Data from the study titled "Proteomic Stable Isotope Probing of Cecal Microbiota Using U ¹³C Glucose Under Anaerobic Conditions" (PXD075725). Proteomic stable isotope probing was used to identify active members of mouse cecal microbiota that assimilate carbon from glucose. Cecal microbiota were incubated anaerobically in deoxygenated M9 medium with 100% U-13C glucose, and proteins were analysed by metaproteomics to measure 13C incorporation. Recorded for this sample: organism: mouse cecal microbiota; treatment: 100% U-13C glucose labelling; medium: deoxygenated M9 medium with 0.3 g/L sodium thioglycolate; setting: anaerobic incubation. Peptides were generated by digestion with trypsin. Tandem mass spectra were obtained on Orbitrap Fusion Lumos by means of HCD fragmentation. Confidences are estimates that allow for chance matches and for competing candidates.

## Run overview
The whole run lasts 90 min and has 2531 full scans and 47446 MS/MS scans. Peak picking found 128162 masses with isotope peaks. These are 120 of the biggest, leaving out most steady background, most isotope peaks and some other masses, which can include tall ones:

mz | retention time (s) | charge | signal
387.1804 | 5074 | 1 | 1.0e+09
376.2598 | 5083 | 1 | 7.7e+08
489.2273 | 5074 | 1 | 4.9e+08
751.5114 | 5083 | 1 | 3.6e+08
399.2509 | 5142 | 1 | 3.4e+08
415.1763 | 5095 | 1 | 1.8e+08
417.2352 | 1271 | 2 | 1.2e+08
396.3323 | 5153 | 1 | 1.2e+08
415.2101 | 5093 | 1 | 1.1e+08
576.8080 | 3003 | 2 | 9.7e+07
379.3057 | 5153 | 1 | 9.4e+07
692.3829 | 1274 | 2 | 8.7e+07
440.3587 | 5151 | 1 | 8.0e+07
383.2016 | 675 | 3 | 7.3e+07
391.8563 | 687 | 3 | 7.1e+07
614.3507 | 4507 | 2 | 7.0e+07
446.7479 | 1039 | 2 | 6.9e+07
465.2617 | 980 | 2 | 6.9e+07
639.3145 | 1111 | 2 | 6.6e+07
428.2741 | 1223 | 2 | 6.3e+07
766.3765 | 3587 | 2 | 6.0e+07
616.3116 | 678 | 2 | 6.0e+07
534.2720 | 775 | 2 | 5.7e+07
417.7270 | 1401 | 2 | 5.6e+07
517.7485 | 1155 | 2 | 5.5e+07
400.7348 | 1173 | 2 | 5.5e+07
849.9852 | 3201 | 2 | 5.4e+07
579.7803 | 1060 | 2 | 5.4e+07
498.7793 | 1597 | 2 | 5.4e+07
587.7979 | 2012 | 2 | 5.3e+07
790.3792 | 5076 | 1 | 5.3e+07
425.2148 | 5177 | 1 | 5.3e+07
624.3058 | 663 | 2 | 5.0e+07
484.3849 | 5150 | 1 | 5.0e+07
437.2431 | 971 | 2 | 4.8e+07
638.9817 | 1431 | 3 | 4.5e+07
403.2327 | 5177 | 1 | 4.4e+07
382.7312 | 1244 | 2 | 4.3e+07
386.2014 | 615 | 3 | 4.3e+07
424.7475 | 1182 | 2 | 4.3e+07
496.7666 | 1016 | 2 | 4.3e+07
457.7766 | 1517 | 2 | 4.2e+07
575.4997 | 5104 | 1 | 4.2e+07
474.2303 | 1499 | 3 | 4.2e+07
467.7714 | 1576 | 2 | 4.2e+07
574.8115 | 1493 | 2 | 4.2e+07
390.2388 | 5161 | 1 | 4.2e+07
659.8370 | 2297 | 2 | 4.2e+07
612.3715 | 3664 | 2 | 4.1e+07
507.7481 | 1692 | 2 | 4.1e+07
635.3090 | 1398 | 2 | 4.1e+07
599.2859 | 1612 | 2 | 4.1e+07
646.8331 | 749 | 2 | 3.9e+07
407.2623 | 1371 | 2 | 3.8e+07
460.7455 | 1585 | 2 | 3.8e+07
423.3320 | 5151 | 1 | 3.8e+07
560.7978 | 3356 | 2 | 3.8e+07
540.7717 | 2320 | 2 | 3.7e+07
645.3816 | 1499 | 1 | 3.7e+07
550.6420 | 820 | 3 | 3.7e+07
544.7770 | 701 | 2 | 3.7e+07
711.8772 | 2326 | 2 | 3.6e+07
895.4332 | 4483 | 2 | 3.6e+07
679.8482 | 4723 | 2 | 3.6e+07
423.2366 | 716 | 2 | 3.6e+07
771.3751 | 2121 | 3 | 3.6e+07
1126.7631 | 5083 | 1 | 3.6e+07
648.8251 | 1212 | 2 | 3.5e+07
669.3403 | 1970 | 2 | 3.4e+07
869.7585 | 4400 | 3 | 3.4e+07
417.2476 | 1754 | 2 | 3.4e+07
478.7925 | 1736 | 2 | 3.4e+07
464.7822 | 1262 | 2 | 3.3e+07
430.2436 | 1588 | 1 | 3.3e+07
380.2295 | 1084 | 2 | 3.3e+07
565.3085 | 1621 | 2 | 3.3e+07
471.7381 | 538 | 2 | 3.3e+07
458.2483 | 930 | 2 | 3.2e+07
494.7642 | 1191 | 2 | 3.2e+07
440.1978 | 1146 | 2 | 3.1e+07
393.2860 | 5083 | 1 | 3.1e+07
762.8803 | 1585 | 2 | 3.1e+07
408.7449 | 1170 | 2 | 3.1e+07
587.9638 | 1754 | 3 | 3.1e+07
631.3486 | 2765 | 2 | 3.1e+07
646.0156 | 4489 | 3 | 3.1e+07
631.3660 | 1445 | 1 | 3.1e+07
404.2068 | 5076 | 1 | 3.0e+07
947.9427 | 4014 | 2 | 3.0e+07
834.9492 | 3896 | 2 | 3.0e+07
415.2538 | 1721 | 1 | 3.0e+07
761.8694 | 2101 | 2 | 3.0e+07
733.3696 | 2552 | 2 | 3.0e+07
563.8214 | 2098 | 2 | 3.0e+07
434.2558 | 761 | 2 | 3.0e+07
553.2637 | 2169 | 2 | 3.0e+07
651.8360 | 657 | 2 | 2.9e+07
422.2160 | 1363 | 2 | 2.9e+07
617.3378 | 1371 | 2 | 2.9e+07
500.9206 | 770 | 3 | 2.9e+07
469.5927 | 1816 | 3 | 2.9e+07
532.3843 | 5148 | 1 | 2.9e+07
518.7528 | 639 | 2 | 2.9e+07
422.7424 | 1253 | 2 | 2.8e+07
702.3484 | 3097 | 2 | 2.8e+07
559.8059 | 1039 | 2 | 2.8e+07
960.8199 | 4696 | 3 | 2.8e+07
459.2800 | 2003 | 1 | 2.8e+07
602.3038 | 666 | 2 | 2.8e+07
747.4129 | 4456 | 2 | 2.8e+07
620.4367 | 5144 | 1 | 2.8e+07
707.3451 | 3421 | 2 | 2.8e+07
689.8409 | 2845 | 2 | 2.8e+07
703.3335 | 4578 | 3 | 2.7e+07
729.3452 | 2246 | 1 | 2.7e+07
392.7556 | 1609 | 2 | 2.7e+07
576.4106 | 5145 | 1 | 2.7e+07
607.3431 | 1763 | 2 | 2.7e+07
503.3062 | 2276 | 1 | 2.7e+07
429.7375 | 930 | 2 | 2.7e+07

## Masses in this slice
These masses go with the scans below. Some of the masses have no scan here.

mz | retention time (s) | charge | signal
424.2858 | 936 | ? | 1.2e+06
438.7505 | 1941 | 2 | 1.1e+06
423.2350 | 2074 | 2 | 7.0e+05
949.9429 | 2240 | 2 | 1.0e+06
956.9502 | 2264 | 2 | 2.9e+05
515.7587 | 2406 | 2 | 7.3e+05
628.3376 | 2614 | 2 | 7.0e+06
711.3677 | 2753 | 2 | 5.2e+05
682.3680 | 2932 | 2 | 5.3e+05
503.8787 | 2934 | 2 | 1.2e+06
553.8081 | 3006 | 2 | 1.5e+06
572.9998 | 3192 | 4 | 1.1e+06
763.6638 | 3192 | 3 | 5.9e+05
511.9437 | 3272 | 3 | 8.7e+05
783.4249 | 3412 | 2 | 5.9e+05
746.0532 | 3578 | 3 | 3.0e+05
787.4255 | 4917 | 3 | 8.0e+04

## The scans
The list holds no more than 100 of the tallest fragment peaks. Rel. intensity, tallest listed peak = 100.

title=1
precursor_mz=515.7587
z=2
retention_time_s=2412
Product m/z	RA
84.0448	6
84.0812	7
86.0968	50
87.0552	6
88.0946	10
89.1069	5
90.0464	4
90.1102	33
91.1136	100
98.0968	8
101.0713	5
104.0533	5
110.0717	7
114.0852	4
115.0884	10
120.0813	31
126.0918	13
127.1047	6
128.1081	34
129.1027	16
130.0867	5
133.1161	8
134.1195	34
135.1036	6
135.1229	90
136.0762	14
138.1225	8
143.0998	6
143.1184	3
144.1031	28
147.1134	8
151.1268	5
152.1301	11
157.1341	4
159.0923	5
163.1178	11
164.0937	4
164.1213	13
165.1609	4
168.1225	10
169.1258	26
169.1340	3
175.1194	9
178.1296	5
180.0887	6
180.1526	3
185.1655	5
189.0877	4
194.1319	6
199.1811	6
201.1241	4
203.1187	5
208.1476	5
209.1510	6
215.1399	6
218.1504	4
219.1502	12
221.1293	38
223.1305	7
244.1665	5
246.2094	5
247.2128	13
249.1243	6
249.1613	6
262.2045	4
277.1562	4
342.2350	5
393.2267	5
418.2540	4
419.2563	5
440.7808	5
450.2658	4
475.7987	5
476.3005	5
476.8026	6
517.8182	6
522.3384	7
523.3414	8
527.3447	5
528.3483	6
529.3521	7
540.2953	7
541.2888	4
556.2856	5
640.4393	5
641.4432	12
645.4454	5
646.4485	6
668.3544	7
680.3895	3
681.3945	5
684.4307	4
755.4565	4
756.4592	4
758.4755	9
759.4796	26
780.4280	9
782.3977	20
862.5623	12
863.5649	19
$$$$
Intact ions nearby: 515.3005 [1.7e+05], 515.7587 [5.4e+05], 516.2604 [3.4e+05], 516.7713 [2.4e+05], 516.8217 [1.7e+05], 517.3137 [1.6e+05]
Candidate: TFNQFFAR - strong
What each peak is:
| m/z | ion |
|---|---|
| 175.1194 | y1 |
| 393.2267 | y3 |
| 540.2953 | y4 |
| 668.3544 | y5 |
| 782.3977 | y6 |
| 249.1243 | b2 |
| 221.1293 | a2 |
| 84.0448 | immonium Q-NH3 |
| 87.0552 | immonium N |
| 101.0713 | immonium Q |
| 120.0813 | immonium F |

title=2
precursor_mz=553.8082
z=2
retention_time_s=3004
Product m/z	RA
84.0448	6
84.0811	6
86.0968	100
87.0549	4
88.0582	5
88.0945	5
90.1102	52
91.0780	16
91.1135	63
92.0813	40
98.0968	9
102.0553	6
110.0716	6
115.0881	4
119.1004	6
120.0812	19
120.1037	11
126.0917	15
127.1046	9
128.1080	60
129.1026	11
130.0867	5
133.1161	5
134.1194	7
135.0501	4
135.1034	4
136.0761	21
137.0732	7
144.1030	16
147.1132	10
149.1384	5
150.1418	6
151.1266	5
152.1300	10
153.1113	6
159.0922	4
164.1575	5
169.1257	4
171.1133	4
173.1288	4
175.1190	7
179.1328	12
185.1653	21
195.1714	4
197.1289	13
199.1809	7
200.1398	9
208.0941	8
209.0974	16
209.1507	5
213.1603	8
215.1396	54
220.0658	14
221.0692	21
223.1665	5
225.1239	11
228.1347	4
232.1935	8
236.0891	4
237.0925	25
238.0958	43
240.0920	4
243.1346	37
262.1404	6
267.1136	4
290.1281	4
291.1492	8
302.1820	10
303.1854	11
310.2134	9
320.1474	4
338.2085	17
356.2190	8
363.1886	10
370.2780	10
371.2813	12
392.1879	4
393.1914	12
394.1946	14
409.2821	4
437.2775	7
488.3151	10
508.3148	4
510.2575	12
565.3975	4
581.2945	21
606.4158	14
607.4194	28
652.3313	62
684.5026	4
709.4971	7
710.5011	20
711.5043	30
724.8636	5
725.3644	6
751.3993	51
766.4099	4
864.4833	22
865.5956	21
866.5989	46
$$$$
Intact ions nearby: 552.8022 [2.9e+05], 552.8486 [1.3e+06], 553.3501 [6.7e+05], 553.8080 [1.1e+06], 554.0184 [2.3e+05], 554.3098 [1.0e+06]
Candidate: ELIVAAFTDK - very strong
What each peak is:
| m/z | ion |
|---|---|
| 147.1132 | y1 |
| 262.1404 | y2 |
| 363.1886 | y3 |
| 510.2575 | y4 |
| 581.2945 | y5 |
| 291.1492 | y5^2 |
| 652.3313 | y6 |
| 751.3993 | y7 |
| 864.4833 | y8 |
| 243.1346 | b2 |
| 356.2190 | b3 |
| 129.1026 | y1-H2O |
| 130.0867 | y1-NH3 |
| 225.1239 | b2-H2O |
| 338.2085 | b3-H2O |
| 437.2775 | b4-H2O |
| 508.3148 | b5-H2O |
| 102.0553 | a1 |
| 215.1396 | a2 |
| 84.0448 | immonium E-H2O |
| 84.0811 | immonium K-NH3 |
| 86.0968 | immonium L/I |
| 120.0812 | immonium F |

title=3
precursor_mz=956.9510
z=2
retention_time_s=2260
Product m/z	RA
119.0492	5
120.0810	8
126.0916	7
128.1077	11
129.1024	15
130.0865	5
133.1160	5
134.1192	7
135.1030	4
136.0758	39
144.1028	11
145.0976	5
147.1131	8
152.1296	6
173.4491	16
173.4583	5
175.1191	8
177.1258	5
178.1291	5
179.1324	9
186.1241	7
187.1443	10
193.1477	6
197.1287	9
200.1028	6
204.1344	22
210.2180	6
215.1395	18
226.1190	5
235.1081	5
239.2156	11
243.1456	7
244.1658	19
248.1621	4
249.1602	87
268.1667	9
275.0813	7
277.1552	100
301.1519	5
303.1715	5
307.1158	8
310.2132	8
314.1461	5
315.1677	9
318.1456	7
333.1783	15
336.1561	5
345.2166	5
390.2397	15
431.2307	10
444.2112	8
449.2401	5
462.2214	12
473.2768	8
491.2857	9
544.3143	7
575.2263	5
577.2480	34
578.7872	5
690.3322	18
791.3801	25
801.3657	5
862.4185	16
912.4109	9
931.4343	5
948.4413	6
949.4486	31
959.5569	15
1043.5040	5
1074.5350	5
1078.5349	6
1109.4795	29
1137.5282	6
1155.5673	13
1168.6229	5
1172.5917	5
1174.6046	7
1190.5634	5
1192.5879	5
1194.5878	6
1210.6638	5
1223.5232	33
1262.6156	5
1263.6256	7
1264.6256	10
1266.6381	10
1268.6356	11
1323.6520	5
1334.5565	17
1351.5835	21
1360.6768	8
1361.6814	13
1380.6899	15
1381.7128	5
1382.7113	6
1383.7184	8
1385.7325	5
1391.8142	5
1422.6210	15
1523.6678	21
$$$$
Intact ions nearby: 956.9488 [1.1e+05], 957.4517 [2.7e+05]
Candidate: no peptide assigned

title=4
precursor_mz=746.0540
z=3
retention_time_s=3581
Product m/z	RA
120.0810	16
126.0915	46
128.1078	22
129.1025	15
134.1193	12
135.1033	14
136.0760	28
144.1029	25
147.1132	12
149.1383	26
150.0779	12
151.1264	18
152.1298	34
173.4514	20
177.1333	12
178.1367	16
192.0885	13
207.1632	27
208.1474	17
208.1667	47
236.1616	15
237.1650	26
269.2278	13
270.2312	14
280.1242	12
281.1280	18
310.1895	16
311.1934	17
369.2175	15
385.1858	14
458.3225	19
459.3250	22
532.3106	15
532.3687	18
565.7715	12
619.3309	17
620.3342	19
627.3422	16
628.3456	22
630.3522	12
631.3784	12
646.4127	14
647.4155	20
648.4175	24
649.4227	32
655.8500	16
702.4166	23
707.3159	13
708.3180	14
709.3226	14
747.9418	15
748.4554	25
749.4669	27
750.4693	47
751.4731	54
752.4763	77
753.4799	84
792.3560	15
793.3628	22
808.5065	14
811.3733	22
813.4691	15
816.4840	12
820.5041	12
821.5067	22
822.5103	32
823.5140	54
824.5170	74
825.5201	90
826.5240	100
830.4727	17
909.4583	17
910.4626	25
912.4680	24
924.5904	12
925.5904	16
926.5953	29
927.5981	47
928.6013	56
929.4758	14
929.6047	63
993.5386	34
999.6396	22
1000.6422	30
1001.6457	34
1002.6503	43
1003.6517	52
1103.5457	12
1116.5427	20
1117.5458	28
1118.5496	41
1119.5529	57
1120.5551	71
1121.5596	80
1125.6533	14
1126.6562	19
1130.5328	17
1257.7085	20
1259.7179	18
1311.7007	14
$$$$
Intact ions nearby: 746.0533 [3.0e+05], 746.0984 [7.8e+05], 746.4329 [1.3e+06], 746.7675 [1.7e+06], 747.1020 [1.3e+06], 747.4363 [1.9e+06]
Candidate: KTLDEASQQEIYQAVANTVK - strong
What each peak is:
| m/z | ion |
|---|---|
| 147.1132 | y1 |
| 532.3106 | y5 |
| 631.3784 | y6 |
| 702.4166 | y7 |
| 830.4727 | y8 |
| 993.5386 | y9 |
| 1130.5328 | b10 |
| 565.7715 | b10^2 |
| 129.1025 | y1-H2O |
| 136.0760 | immonium Y |

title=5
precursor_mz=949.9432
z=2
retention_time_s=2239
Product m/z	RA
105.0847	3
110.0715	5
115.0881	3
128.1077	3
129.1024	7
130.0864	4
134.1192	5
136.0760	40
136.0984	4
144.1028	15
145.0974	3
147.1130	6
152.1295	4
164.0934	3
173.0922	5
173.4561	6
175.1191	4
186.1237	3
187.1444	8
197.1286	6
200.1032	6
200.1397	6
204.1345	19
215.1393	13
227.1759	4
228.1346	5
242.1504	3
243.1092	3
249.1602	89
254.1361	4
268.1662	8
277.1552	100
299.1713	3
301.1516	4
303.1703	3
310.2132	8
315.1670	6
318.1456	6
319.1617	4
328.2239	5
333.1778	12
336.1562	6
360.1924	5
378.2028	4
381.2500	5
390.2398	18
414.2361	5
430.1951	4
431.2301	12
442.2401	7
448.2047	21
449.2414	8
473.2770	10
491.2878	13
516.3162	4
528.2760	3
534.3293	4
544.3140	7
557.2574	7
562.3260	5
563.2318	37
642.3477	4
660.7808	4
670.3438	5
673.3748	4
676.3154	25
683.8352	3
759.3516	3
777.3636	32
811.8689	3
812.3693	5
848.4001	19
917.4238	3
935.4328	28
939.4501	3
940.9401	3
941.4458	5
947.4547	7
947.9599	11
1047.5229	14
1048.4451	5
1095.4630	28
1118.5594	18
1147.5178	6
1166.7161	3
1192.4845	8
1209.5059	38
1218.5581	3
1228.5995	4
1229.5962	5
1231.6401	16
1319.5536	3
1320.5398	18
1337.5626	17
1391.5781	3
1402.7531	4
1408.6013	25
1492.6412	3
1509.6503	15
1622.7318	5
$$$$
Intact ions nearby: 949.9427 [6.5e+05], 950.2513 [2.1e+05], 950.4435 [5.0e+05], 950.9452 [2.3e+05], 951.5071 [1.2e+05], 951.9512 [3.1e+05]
Candidate: YLLTAQNC(+57.02)SATLDEDGK - very strong
What each peak is:
| m/z | ion |
|---|---|
| 147.1130 | y1 |
| 204.1345 | y2 |
| 319.1617 | y3 |
| 448.2047 | y4 |
| 563.2318 | y5 |
| 676.3154 | y6 |
| 777.3636 | y7 |
| 848.4001 | y8 |
| 935.4328 | y9 |
| 1095.4630 | y10 |
| 1209.5059 | y11 |
| 1337.5626 | y12 |
| 1408.6013 | y13 |
| 1509.6503 | y14 |
| 1622.7318 | y15 |
| 811.8689 | y15^2 |
| 277.1552 | b2 |
| 390.2398 | b3 |
| 491.2878 | b4 |
| 562.3260 | b5 |
| 129.1024 | y1-H2O |
| 130.0864 | y1-NH3 |
| 186.1237 | y2-H2O |
| 301.1516 | y3-H2O |
| 430.1951 | y4-H2O |
| 759.3516 | y7-H2O |
| 917.4238 | y9-H2O |
| 1192.4845 | y11-NH3 |
| 1319.5536 | y12-H2O |
| 1320.5398 | y12-NH3 |
| 1391.5781 | y13-NH3 |
| 473.2770 | b4-H2O |
| 544.3140 | b5-H2O |
| 249.1602 | a2 |
| 534.3293 | a5 |
| 940.9401 | p-H2O^2 |
| 145.0974 | internal TA-CO |
| 173.0922 | internal TA |
| 187.1444 | internal LT-CO |
| 197.1286 | internal LT-H2O |
| 200.1032 | internal AQ |
| 215.1393 | internal LT |
| 227.1759 | internal LL |
| 243.1092 | internal QN |
| 310.2132 | internal LLT-H2O |
| 328.2239 | internal LLT |
| 414.2361 | internal LTAQ |
| 136.0760 | immonium Y |
| 812.3693 | y15^2 13C |
| 941.4458 | p-H2O^2 13C |

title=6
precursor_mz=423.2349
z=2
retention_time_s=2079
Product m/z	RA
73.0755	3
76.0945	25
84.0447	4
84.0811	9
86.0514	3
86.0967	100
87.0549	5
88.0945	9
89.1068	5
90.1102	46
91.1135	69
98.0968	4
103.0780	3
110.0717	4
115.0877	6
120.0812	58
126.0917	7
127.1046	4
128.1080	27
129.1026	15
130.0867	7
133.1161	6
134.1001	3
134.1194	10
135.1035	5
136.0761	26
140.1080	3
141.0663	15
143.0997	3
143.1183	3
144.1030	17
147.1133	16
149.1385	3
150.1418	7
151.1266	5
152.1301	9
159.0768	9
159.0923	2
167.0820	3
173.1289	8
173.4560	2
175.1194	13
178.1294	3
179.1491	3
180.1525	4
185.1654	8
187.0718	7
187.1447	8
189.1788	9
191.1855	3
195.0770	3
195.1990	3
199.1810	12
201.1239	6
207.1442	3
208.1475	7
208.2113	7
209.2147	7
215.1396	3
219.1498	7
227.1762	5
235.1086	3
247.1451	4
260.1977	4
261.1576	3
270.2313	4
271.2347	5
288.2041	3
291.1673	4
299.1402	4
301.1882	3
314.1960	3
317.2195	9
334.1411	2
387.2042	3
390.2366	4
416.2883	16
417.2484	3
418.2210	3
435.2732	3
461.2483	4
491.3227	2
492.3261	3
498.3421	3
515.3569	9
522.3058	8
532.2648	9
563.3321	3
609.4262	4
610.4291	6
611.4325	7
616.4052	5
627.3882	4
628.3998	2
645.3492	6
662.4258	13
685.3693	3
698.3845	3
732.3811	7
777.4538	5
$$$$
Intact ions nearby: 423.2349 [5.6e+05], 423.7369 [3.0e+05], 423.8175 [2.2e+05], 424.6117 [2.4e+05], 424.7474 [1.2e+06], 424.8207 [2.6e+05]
Candidate: LSINWGR - moderate
What each peak is:
| m/z | ion |
|---|---|
| 175.1194 | y1 |
| 418.2210 | y3 |
| 532.2648 | y4 |
| 645.3492 | y5 |
| 732.3811 | y6 |
| 201.1239 | b2 |
| 173.1289 | a2 |
| 86.0967 | immonium L/I |
| 87.0549 | immonium N |
| 159.0923 | immonium W |

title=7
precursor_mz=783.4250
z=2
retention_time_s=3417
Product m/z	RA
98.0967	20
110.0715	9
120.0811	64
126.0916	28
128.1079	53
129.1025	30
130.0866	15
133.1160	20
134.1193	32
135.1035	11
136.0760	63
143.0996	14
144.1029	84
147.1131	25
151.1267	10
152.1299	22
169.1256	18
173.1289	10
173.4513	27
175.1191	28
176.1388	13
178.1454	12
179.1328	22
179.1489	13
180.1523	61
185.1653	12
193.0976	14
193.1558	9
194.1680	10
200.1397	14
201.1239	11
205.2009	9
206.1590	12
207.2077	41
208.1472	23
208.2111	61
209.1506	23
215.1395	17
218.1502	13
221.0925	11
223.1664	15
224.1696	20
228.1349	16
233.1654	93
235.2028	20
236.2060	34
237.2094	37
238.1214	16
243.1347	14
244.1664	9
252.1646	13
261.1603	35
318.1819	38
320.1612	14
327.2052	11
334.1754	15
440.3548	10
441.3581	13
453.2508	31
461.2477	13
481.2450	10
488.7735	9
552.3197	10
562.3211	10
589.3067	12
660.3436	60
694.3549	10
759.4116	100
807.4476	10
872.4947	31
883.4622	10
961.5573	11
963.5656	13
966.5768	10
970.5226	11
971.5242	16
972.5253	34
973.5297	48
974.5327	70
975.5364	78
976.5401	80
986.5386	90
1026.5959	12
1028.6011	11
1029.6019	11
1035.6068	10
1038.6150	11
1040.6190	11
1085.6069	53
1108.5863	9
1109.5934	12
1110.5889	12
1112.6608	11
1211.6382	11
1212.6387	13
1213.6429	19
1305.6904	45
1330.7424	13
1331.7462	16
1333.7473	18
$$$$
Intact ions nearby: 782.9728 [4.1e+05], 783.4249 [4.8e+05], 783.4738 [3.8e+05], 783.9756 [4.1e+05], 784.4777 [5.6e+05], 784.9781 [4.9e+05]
Candidate: FIGYVNIVAQTANR - very strong
What each peak is:
| m/z | ion |
|---|---|
| 175.1191 | y1 |
| 461.2477 | y4 |
| 589.3067 | y5 |
| 660.3436 | y6 |
| 759.4116 | y7 |
| 872.4947 | y8 |
| 986.5386 | y9 |
| 1085.6069 | y10 |
| 1305.6904 | y12 |
| 261.1603 | b2 |
| 318.1819 | b3 |
| 481.2450 | b4 |
| 694.3549 | b6 |
| 807.4476 | b7 |
| 233.1654 | a2 |
| 453.2508 | a4 |
| 320.1612 | internal GYV |
| 327.2052 | internal VNI |
| 334.1754 | internal IGY |
| 120.0811 | immonium F |
| 136.0760 | immonium Y |

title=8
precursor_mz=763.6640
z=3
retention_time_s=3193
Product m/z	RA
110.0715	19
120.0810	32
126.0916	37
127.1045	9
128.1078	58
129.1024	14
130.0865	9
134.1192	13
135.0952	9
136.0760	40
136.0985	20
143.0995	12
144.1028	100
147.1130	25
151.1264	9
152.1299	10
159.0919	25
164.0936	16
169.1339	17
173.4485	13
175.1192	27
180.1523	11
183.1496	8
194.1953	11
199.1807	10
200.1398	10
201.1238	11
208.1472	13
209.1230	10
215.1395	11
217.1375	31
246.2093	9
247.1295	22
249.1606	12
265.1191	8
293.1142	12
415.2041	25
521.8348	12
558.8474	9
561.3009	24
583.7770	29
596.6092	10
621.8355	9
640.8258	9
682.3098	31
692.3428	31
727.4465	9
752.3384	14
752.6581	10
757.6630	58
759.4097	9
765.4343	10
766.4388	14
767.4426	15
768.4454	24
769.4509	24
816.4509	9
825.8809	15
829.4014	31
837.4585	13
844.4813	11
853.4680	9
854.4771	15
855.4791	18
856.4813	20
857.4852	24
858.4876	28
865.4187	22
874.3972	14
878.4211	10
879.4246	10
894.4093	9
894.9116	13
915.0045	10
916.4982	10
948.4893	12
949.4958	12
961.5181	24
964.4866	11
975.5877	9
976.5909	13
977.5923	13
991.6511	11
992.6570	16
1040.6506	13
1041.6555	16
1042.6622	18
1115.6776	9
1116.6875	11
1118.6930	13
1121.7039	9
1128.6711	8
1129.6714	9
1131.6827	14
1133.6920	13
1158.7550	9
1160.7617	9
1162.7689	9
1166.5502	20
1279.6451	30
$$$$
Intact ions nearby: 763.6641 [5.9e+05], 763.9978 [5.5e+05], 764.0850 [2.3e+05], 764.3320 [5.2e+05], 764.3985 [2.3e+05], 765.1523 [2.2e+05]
Candidate: EDAGEHFTWNSWHMSGIER - strong
What each peak is:
| m/z | ion |
|---|---|
| 175.1192 | y1 |
| 561.3009 | y5 |
| 692.3428 | y6 |
| 829.4014 | y7 |
| 415.2041 | y7^2 |
| 752.3384 | y12^2 |
| 825.8809 | y13^2 |
| 894.4093 | y14^2 |
| 682.3098 | y17^3 |
| 757.6630 | p-H2O^3 |
| 110.0715 | immonium H |
| 120.0810 | immonium F |
| 159.0919 | immonium W |
| 894.9116 | y14^2 13C |

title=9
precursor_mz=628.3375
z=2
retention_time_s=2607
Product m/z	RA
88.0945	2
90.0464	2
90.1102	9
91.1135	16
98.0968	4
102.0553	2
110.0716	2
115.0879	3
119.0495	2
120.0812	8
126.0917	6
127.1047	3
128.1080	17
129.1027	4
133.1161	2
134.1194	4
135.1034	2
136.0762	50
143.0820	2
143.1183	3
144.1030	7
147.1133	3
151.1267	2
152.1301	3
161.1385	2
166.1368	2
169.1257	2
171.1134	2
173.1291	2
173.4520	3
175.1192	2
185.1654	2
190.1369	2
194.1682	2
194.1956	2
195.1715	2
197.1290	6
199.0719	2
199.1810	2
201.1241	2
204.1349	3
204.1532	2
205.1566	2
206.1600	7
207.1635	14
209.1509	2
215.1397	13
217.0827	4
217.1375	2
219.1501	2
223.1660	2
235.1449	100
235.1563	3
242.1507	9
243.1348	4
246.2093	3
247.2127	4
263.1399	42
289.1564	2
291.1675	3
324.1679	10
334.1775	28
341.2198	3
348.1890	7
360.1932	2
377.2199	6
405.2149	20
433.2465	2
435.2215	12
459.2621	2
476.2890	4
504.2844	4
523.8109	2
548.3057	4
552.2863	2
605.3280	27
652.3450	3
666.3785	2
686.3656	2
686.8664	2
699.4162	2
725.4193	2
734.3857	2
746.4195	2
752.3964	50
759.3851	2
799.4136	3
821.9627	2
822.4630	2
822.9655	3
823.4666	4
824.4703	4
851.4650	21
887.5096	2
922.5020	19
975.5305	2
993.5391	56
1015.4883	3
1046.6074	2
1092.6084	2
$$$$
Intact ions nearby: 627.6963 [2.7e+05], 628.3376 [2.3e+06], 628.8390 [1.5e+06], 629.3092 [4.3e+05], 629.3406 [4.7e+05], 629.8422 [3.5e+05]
Candidate: YVAAVFGLSGSGK - very strong
What each peak is:
| m/z | ion |
|---|---|
| 147.1133 | y1 |
| 204.1349 | y2 |
| 291.1675 | y3 |
| 348.1890 | y4 |
| 435.2215 | y5 |
| 548.3057 | y6 |
| 605.3280 | y7 |
| 752.3964 | y8 |
| 851.4650 | y9 |
| 922.5020 | y10 |
| 993.5391 | y11 |
| 1092.6084 | y12 |
| 263.1399 | b2 |
| 334.1775 | b3 |
| 405.2149 | b4 |
| 504.2844 | b5 |
| 129.1027 | y1-H2O |
| 734.3857 | y8-H2O |
| 975.5305 | y11-H2O |
| 235.1449 | a2 |
| 377.2199 | a4 |
| 476.2890 | a5 |
| 115.0879 | internal AA-CO |
| 143.0820 | internal AA |
| 143.1183 | internal VA-CO |
| 171.1134 | internal VA |
| 173.1291 | internal LS-CO |
| 201.1241 | internal LS |
| 242.1507 | internal VAA |
| 341.2198 | internal VAAV |
| 120.0812 | immonium F |
| 136.0762 | immonium Y |

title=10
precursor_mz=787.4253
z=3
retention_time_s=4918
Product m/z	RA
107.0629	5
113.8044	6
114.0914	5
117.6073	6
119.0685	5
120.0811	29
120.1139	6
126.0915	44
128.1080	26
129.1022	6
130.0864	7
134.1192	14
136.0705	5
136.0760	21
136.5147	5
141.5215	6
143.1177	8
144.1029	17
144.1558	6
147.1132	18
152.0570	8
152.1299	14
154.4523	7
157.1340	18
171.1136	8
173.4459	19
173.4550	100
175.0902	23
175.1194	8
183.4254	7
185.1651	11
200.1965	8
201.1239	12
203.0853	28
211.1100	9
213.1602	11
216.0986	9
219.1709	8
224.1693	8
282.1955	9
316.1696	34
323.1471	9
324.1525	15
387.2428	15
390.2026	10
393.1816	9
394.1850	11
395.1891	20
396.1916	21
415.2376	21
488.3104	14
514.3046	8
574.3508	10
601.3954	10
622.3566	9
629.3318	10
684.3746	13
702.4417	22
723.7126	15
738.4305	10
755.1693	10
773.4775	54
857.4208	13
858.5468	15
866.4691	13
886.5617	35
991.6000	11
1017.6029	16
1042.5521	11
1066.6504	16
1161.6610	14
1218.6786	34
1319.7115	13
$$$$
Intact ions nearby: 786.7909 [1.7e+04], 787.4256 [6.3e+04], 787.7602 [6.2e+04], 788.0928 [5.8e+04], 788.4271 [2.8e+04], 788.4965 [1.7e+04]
Candidate: MALVVDPMLATGGSMIATIDLLK - very strong
What each peak is:
| m/z | ion |
|---|---|
| 147.1132 | y1 |
| 488.3104 | y4 |
| 601.3954 | y5 |
| 702.4417 | y6 |
| 773.4775 | y7 |
| 387.2428 | y7^2 |
| 886.5617 | y8 |
| 1017.6029 | y9 |
| 1161.6610 | y11 |
| 1218.6786 | y12 |
| 866.4691 | y17^2 |
| 203.0853 | b2 |
| 316.1696 | b3 |
| 415.2376 | b4 |
| 514.3046 | b5 |
| 629.3318 | b6 |
| 857.4208 | b8 |
| 129.1022 | y1-H2O |
| 130.0864 | y1-NH3 |
| 175.0902 | a2 |
| 216.0986 | internal TGG |

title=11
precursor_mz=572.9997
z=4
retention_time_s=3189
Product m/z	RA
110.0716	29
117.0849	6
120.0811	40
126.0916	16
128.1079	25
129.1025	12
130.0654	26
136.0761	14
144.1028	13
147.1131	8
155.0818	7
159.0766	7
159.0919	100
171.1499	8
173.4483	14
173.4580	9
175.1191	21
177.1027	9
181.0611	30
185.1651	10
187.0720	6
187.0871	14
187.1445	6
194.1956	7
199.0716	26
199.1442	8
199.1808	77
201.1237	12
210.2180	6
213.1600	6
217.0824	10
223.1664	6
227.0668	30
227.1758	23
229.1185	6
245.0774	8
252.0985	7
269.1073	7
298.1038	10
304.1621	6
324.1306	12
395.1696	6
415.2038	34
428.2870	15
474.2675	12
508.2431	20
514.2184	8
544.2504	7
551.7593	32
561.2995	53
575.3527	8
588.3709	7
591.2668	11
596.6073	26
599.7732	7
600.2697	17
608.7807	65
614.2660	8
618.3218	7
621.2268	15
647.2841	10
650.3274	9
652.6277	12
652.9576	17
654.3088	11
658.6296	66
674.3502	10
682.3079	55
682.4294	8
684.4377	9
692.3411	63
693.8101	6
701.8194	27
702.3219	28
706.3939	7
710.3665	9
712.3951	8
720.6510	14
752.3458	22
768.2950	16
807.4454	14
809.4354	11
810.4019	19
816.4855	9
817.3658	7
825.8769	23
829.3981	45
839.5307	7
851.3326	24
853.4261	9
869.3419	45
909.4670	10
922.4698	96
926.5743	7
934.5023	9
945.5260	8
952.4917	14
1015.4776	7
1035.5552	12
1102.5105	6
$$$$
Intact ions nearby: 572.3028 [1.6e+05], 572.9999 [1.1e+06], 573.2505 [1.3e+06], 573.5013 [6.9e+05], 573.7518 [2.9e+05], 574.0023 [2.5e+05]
Same neutral mass as scan 8, at another charge and at about the same time. Shared peaks include scan 8's y1, y5, y6, y7, y7^2, y12^2, y13^2 and y17^3.
Candidate: EDAGEHFTWNSWHMSGIER - very strong
What each peak is:
| m/z | ion |
|---|---|
| 175.1191 | y1 |
| 304.1621 | y2 |
| 474.2675 | y4 |
| 561.2995 | y5 |
| 692.3411 | y6 |
| 829.3981 | y7 |
| 415.2038 | y7^2 |
| 1015.4776 | y8 |
| 508.2431 | y8^2 |
| 1102.5105 | y9 |
| 551.7593 | y9^2 |
| 608.7807 | y10^2 |
| 701.8194 | y11^2 |
| 752.3458 | y12^2 |
| 825.8769 | y13^2 |
| 596.6073 | y14^3 |
| 658.6296 | y16^3 |
| 682.3079 | y17^3 |
| 720.6510 | y18^3 |
| 245.0774 | b2 |
| 599.7732 | y10-H2O^2 |
| 600.2697 | y10-NH3^2 |
| 817.3658 | y13-NH3^2 |
| 227.0668 | b2-H2O |
| 298.1038 | b3-H2O |
| 621.2268 | b6-H2O |
| 768.2950 | b7-H2O |
| 869.3419 | b8-H2O |
| 217.0824 | a2 |
| 159.0766 | internal DA-CO |
| 187.0720 | internal DA |
| 269.1073 | internal HM |
| 324.1306 | internal GEH |
| 395.1696 | internal AGEH |
| 110.0716 | immonium H |
| 120.0811 | immonium F |
| 159.0919 | immonium W |
| 702.3219 | y11^2 13C |

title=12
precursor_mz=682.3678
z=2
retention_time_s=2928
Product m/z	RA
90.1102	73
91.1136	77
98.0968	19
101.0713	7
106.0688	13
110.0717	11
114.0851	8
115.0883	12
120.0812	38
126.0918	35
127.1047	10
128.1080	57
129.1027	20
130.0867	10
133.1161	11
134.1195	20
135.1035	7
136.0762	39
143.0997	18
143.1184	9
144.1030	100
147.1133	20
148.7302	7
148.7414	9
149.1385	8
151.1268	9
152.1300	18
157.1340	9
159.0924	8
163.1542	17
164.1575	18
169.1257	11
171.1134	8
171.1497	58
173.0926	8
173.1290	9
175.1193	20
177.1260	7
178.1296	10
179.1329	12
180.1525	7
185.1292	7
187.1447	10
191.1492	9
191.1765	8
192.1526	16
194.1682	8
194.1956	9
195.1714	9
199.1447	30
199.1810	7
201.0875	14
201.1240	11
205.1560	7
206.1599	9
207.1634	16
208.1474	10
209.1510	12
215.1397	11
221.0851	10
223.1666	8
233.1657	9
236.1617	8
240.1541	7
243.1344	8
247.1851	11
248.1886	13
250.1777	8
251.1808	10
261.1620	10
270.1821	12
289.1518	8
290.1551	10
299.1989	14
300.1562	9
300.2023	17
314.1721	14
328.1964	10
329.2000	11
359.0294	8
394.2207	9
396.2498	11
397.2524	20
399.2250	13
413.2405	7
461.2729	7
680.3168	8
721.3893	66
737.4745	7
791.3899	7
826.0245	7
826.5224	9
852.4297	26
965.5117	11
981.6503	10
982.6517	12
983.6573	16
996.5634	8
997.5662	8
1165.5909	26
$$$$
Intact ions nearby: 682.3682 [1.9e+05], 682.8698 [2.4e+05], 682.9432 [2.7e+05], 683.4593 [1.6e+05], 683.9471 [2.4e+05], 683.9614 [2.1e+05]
Candidate: VVAELMPYSGGLK - very strong
What each peak is:
| m/z | ion |
|---|---|
| 147.1133 | y1 |
| 461.2729 | y5 |
| 721.3893 | y7 |
| 852.4297 | y8 |
| 965.5117 | y9 |
| 1165.5909 | y11 |
| 199.1447 | b2 |
| 270.1821 | b3 |
| 399.2250 | b4 |
| 129.1027 | y1-H2O |
| 130.0867 | y1-NH3 |
| 171.1497 | a2 |
| 300.1562 | internal VAE |
| 314.1721 | internal AEL |
| 413.2405 | internal VAEL |
| 136.0762 | immonium Y |

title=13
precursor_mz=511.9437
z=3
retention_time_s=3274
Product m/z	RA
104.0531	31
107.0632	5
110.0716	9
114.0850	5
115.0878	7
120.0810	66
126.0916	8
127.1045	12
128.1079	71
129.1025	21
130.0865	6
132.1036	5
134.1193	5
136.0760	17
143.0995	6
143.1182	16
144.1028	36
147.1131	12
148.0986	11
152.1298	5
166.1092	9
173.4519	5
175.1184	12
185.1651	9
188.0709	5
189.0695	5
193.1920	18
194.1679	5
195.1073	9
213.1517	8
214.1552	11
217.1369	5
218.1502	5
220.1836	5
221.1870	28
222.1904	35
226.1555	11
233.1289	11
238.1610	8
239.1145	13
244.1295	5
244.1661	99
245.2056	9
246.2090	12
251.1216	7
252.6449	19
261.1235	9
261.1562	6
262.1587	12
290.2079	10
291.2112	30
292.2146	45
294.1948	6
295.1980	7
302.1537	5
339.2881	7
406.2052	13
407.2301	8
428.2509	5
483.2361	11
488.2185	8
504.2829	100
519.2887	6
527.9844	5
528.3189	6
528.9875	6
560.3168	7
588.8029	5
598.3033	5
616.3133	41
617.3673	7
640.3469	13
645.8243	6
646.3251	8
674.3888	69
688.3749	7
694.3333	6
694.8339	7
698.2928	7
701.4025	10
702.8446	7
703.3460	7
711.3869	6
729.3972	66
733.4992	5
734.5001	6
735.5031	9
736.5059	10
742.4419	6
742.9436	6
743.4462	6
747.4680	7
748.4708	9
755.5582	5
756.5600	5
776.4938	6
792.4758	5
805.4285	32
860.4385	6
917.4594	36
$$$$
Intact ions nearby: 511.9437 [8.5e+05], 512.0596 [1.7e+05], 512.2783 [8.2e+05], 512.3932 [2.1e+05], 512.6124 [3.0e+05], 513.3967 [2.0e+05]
Candidate: KLGEMGLMGIPYPK - very strong
What each peak is:
| m/z | ion |
|---|---|
| 147.1131 | y1 |
| 244.1661 | y2 |
| 407.2301 | y3 |
| 504.2829 | y4 |
| 252.6449 | y4^2 |
| 617.3673 | y5 |
| 674.3888 | y6 |
| 805.4285 | y7 |
| 428.2509 | b4 |
| 616.3133 | b6 |
| 729.3972 | b7 |
| 860.4385 | b8 |
| 917.4594 | b9 |
| 129.1025 | y1-H2O |
| 130.0865 | y1-NH3 |
| 226.1555 | y2-H2O |
| 244.1295 | y4-NH3^2 |
| 598.3033 | b6-H2O |
| 711.3869 | b7-H2O |
| 701.4025 | a7 |
| 302.1537 | internal MGL |
| 104.0531 | immonium M |
| 136.0760 | immonium Y |

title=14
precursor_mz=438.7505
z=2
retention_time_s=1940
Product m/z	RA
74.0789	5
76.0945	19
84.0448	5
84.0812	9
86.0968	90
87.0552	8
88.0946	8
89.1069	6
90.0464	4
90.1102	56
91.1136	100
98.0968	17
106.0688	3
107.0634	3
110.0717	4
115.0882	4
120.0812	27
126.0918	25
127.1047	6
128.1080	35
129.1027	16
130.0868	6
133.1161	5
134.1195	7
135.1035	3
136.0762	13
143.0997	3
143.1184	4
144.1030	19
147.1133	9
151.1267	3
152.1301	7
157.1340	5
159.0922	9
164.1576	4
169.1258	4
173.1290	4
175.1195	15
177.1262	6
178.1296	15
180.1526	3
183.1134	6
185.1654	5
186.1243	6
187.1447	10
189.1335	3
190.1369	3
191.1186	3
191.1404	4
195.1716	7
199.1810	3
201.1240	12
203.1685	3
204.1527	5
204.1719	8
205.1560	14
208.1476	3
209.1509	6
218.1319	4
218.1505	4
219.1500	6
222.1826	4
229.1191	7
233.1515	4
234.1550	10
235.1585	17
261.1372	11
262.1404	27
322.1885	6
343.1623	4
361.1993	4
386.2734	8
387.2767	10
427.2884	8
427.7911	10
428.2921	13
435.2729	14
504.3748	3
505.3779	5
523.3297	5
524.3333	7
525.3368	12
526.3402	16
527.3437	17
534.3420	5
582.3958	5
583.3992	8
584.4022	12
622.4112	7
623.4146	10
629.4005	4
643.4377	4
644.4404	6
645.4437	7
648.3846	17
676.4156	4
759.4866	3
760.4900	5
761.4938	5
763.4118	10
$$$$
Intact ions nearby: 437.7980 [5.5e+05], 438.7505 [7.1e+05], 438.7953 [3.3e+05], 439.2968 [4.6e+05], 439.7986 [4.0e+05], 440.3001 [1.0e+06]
Candidate: LDNVLFR - very weak or IDNVIFR - very weak or LDNVIFR - very weak
What each peak is, assuming the first:
| m/z | ion |
|---|---|
| 175.1195 | y1 |
| 322.1885 | y2 |
| 435.2729 | y3 |
| 534.3420 | y4 |
| 648.3846 | y5 |
| 763.4118 | y6 |
| 229.1191 | b2 |
| 343.1623 | b3 |
| 201.1240 | a2 |
| 86.0968 | immonium L/I |
| 87.0552 | immonium N |
| 120.0812 | immonium F |

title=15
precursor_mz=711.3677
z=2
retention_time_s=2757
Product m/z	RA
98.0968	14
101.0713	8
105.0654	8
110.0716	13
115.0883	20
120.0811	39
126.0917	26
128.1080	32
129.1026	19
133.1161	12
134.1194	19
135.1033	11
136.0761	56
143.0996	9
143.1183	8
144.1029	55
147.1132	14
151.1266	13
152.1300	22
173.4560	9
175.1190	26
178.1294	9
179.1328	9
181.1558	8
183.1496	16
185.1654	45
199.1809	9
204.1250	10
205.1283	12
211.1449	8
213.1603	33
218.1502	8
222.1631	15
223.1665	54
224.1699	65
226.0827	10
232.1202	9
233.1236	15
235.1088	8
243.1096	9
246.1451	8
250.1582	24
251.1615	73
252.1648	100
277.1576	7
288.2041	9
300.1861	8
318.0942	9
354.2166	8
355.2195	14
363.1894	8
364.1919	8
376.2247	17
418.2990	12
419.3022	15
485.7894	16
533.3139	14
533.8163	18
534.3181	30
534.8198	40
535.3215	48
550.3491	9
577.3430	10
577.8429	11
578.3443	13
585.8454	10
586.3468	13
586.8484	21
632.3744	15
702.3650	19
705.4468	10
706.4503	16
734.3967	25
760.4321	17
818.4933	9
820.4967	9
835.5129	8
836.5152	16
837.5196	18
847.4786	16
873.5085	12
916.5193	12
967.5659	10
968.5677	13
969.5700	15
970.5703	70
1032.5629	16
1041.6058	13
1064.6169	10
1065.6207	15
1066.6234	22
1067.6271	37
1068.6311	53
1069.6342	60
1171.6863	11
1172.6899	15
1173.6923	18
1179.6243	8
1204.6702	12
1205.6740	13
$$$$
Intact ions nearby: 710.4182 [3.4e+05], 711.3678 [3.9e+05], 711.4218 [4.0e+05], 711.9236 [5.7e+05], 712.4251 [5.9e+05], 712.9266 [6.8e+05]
Candidate: QNFGQINNAFIR - strong
What each peak is:
| m/z | ion |
|---|---|
| 175.1190 | y1 |
| 288.2041 | y2 |
| 734.3967 | y6 |
| 847.4786 | y7 |
| 1032.5629 | y9 |
| 1179.6243 | y10 |
| 243.1096 | b2 |
| 226.0827 | b2-NH3 |
| 101.0713 | a1 |
| 702.3650 | p-H2O^2 |
| 120.0811 | immonium F |

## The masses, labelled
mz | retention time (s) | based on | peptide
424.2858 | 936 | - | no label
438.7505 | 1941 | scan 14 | LDNVLFR (I or L uncertain)
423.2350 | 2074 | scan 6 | LSINWGR (uncertain)
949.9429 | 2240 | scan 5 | YLLTAQNC(+57.02)SATLDEDGK
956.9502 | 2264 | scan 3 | no label
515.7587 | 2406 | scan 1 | TFNQFFAR
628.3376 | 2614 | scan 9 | YVAAVFGLSGSGK
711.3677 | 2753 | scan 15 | QNFGQINNAFIR
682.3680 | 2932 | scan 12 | VVAELMPYSGGLK
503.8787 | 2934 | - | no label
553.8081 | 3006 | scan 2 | ELIVAAFTDK
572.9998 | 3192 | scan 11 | EDAGEHFTWNSWHMSGIER
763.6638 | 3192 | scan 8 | EDAGEHFTWNSWHMSGIER
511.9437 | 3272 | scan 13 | KLGEMGLMGIPYPK
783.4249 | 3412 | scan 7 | FIGYVNIVAQTANR
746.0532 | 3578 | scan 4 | KTLDEASQQEIYQAVANTVK
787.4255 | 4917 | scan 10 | MALVVDPMLATGGSMIATIDLLK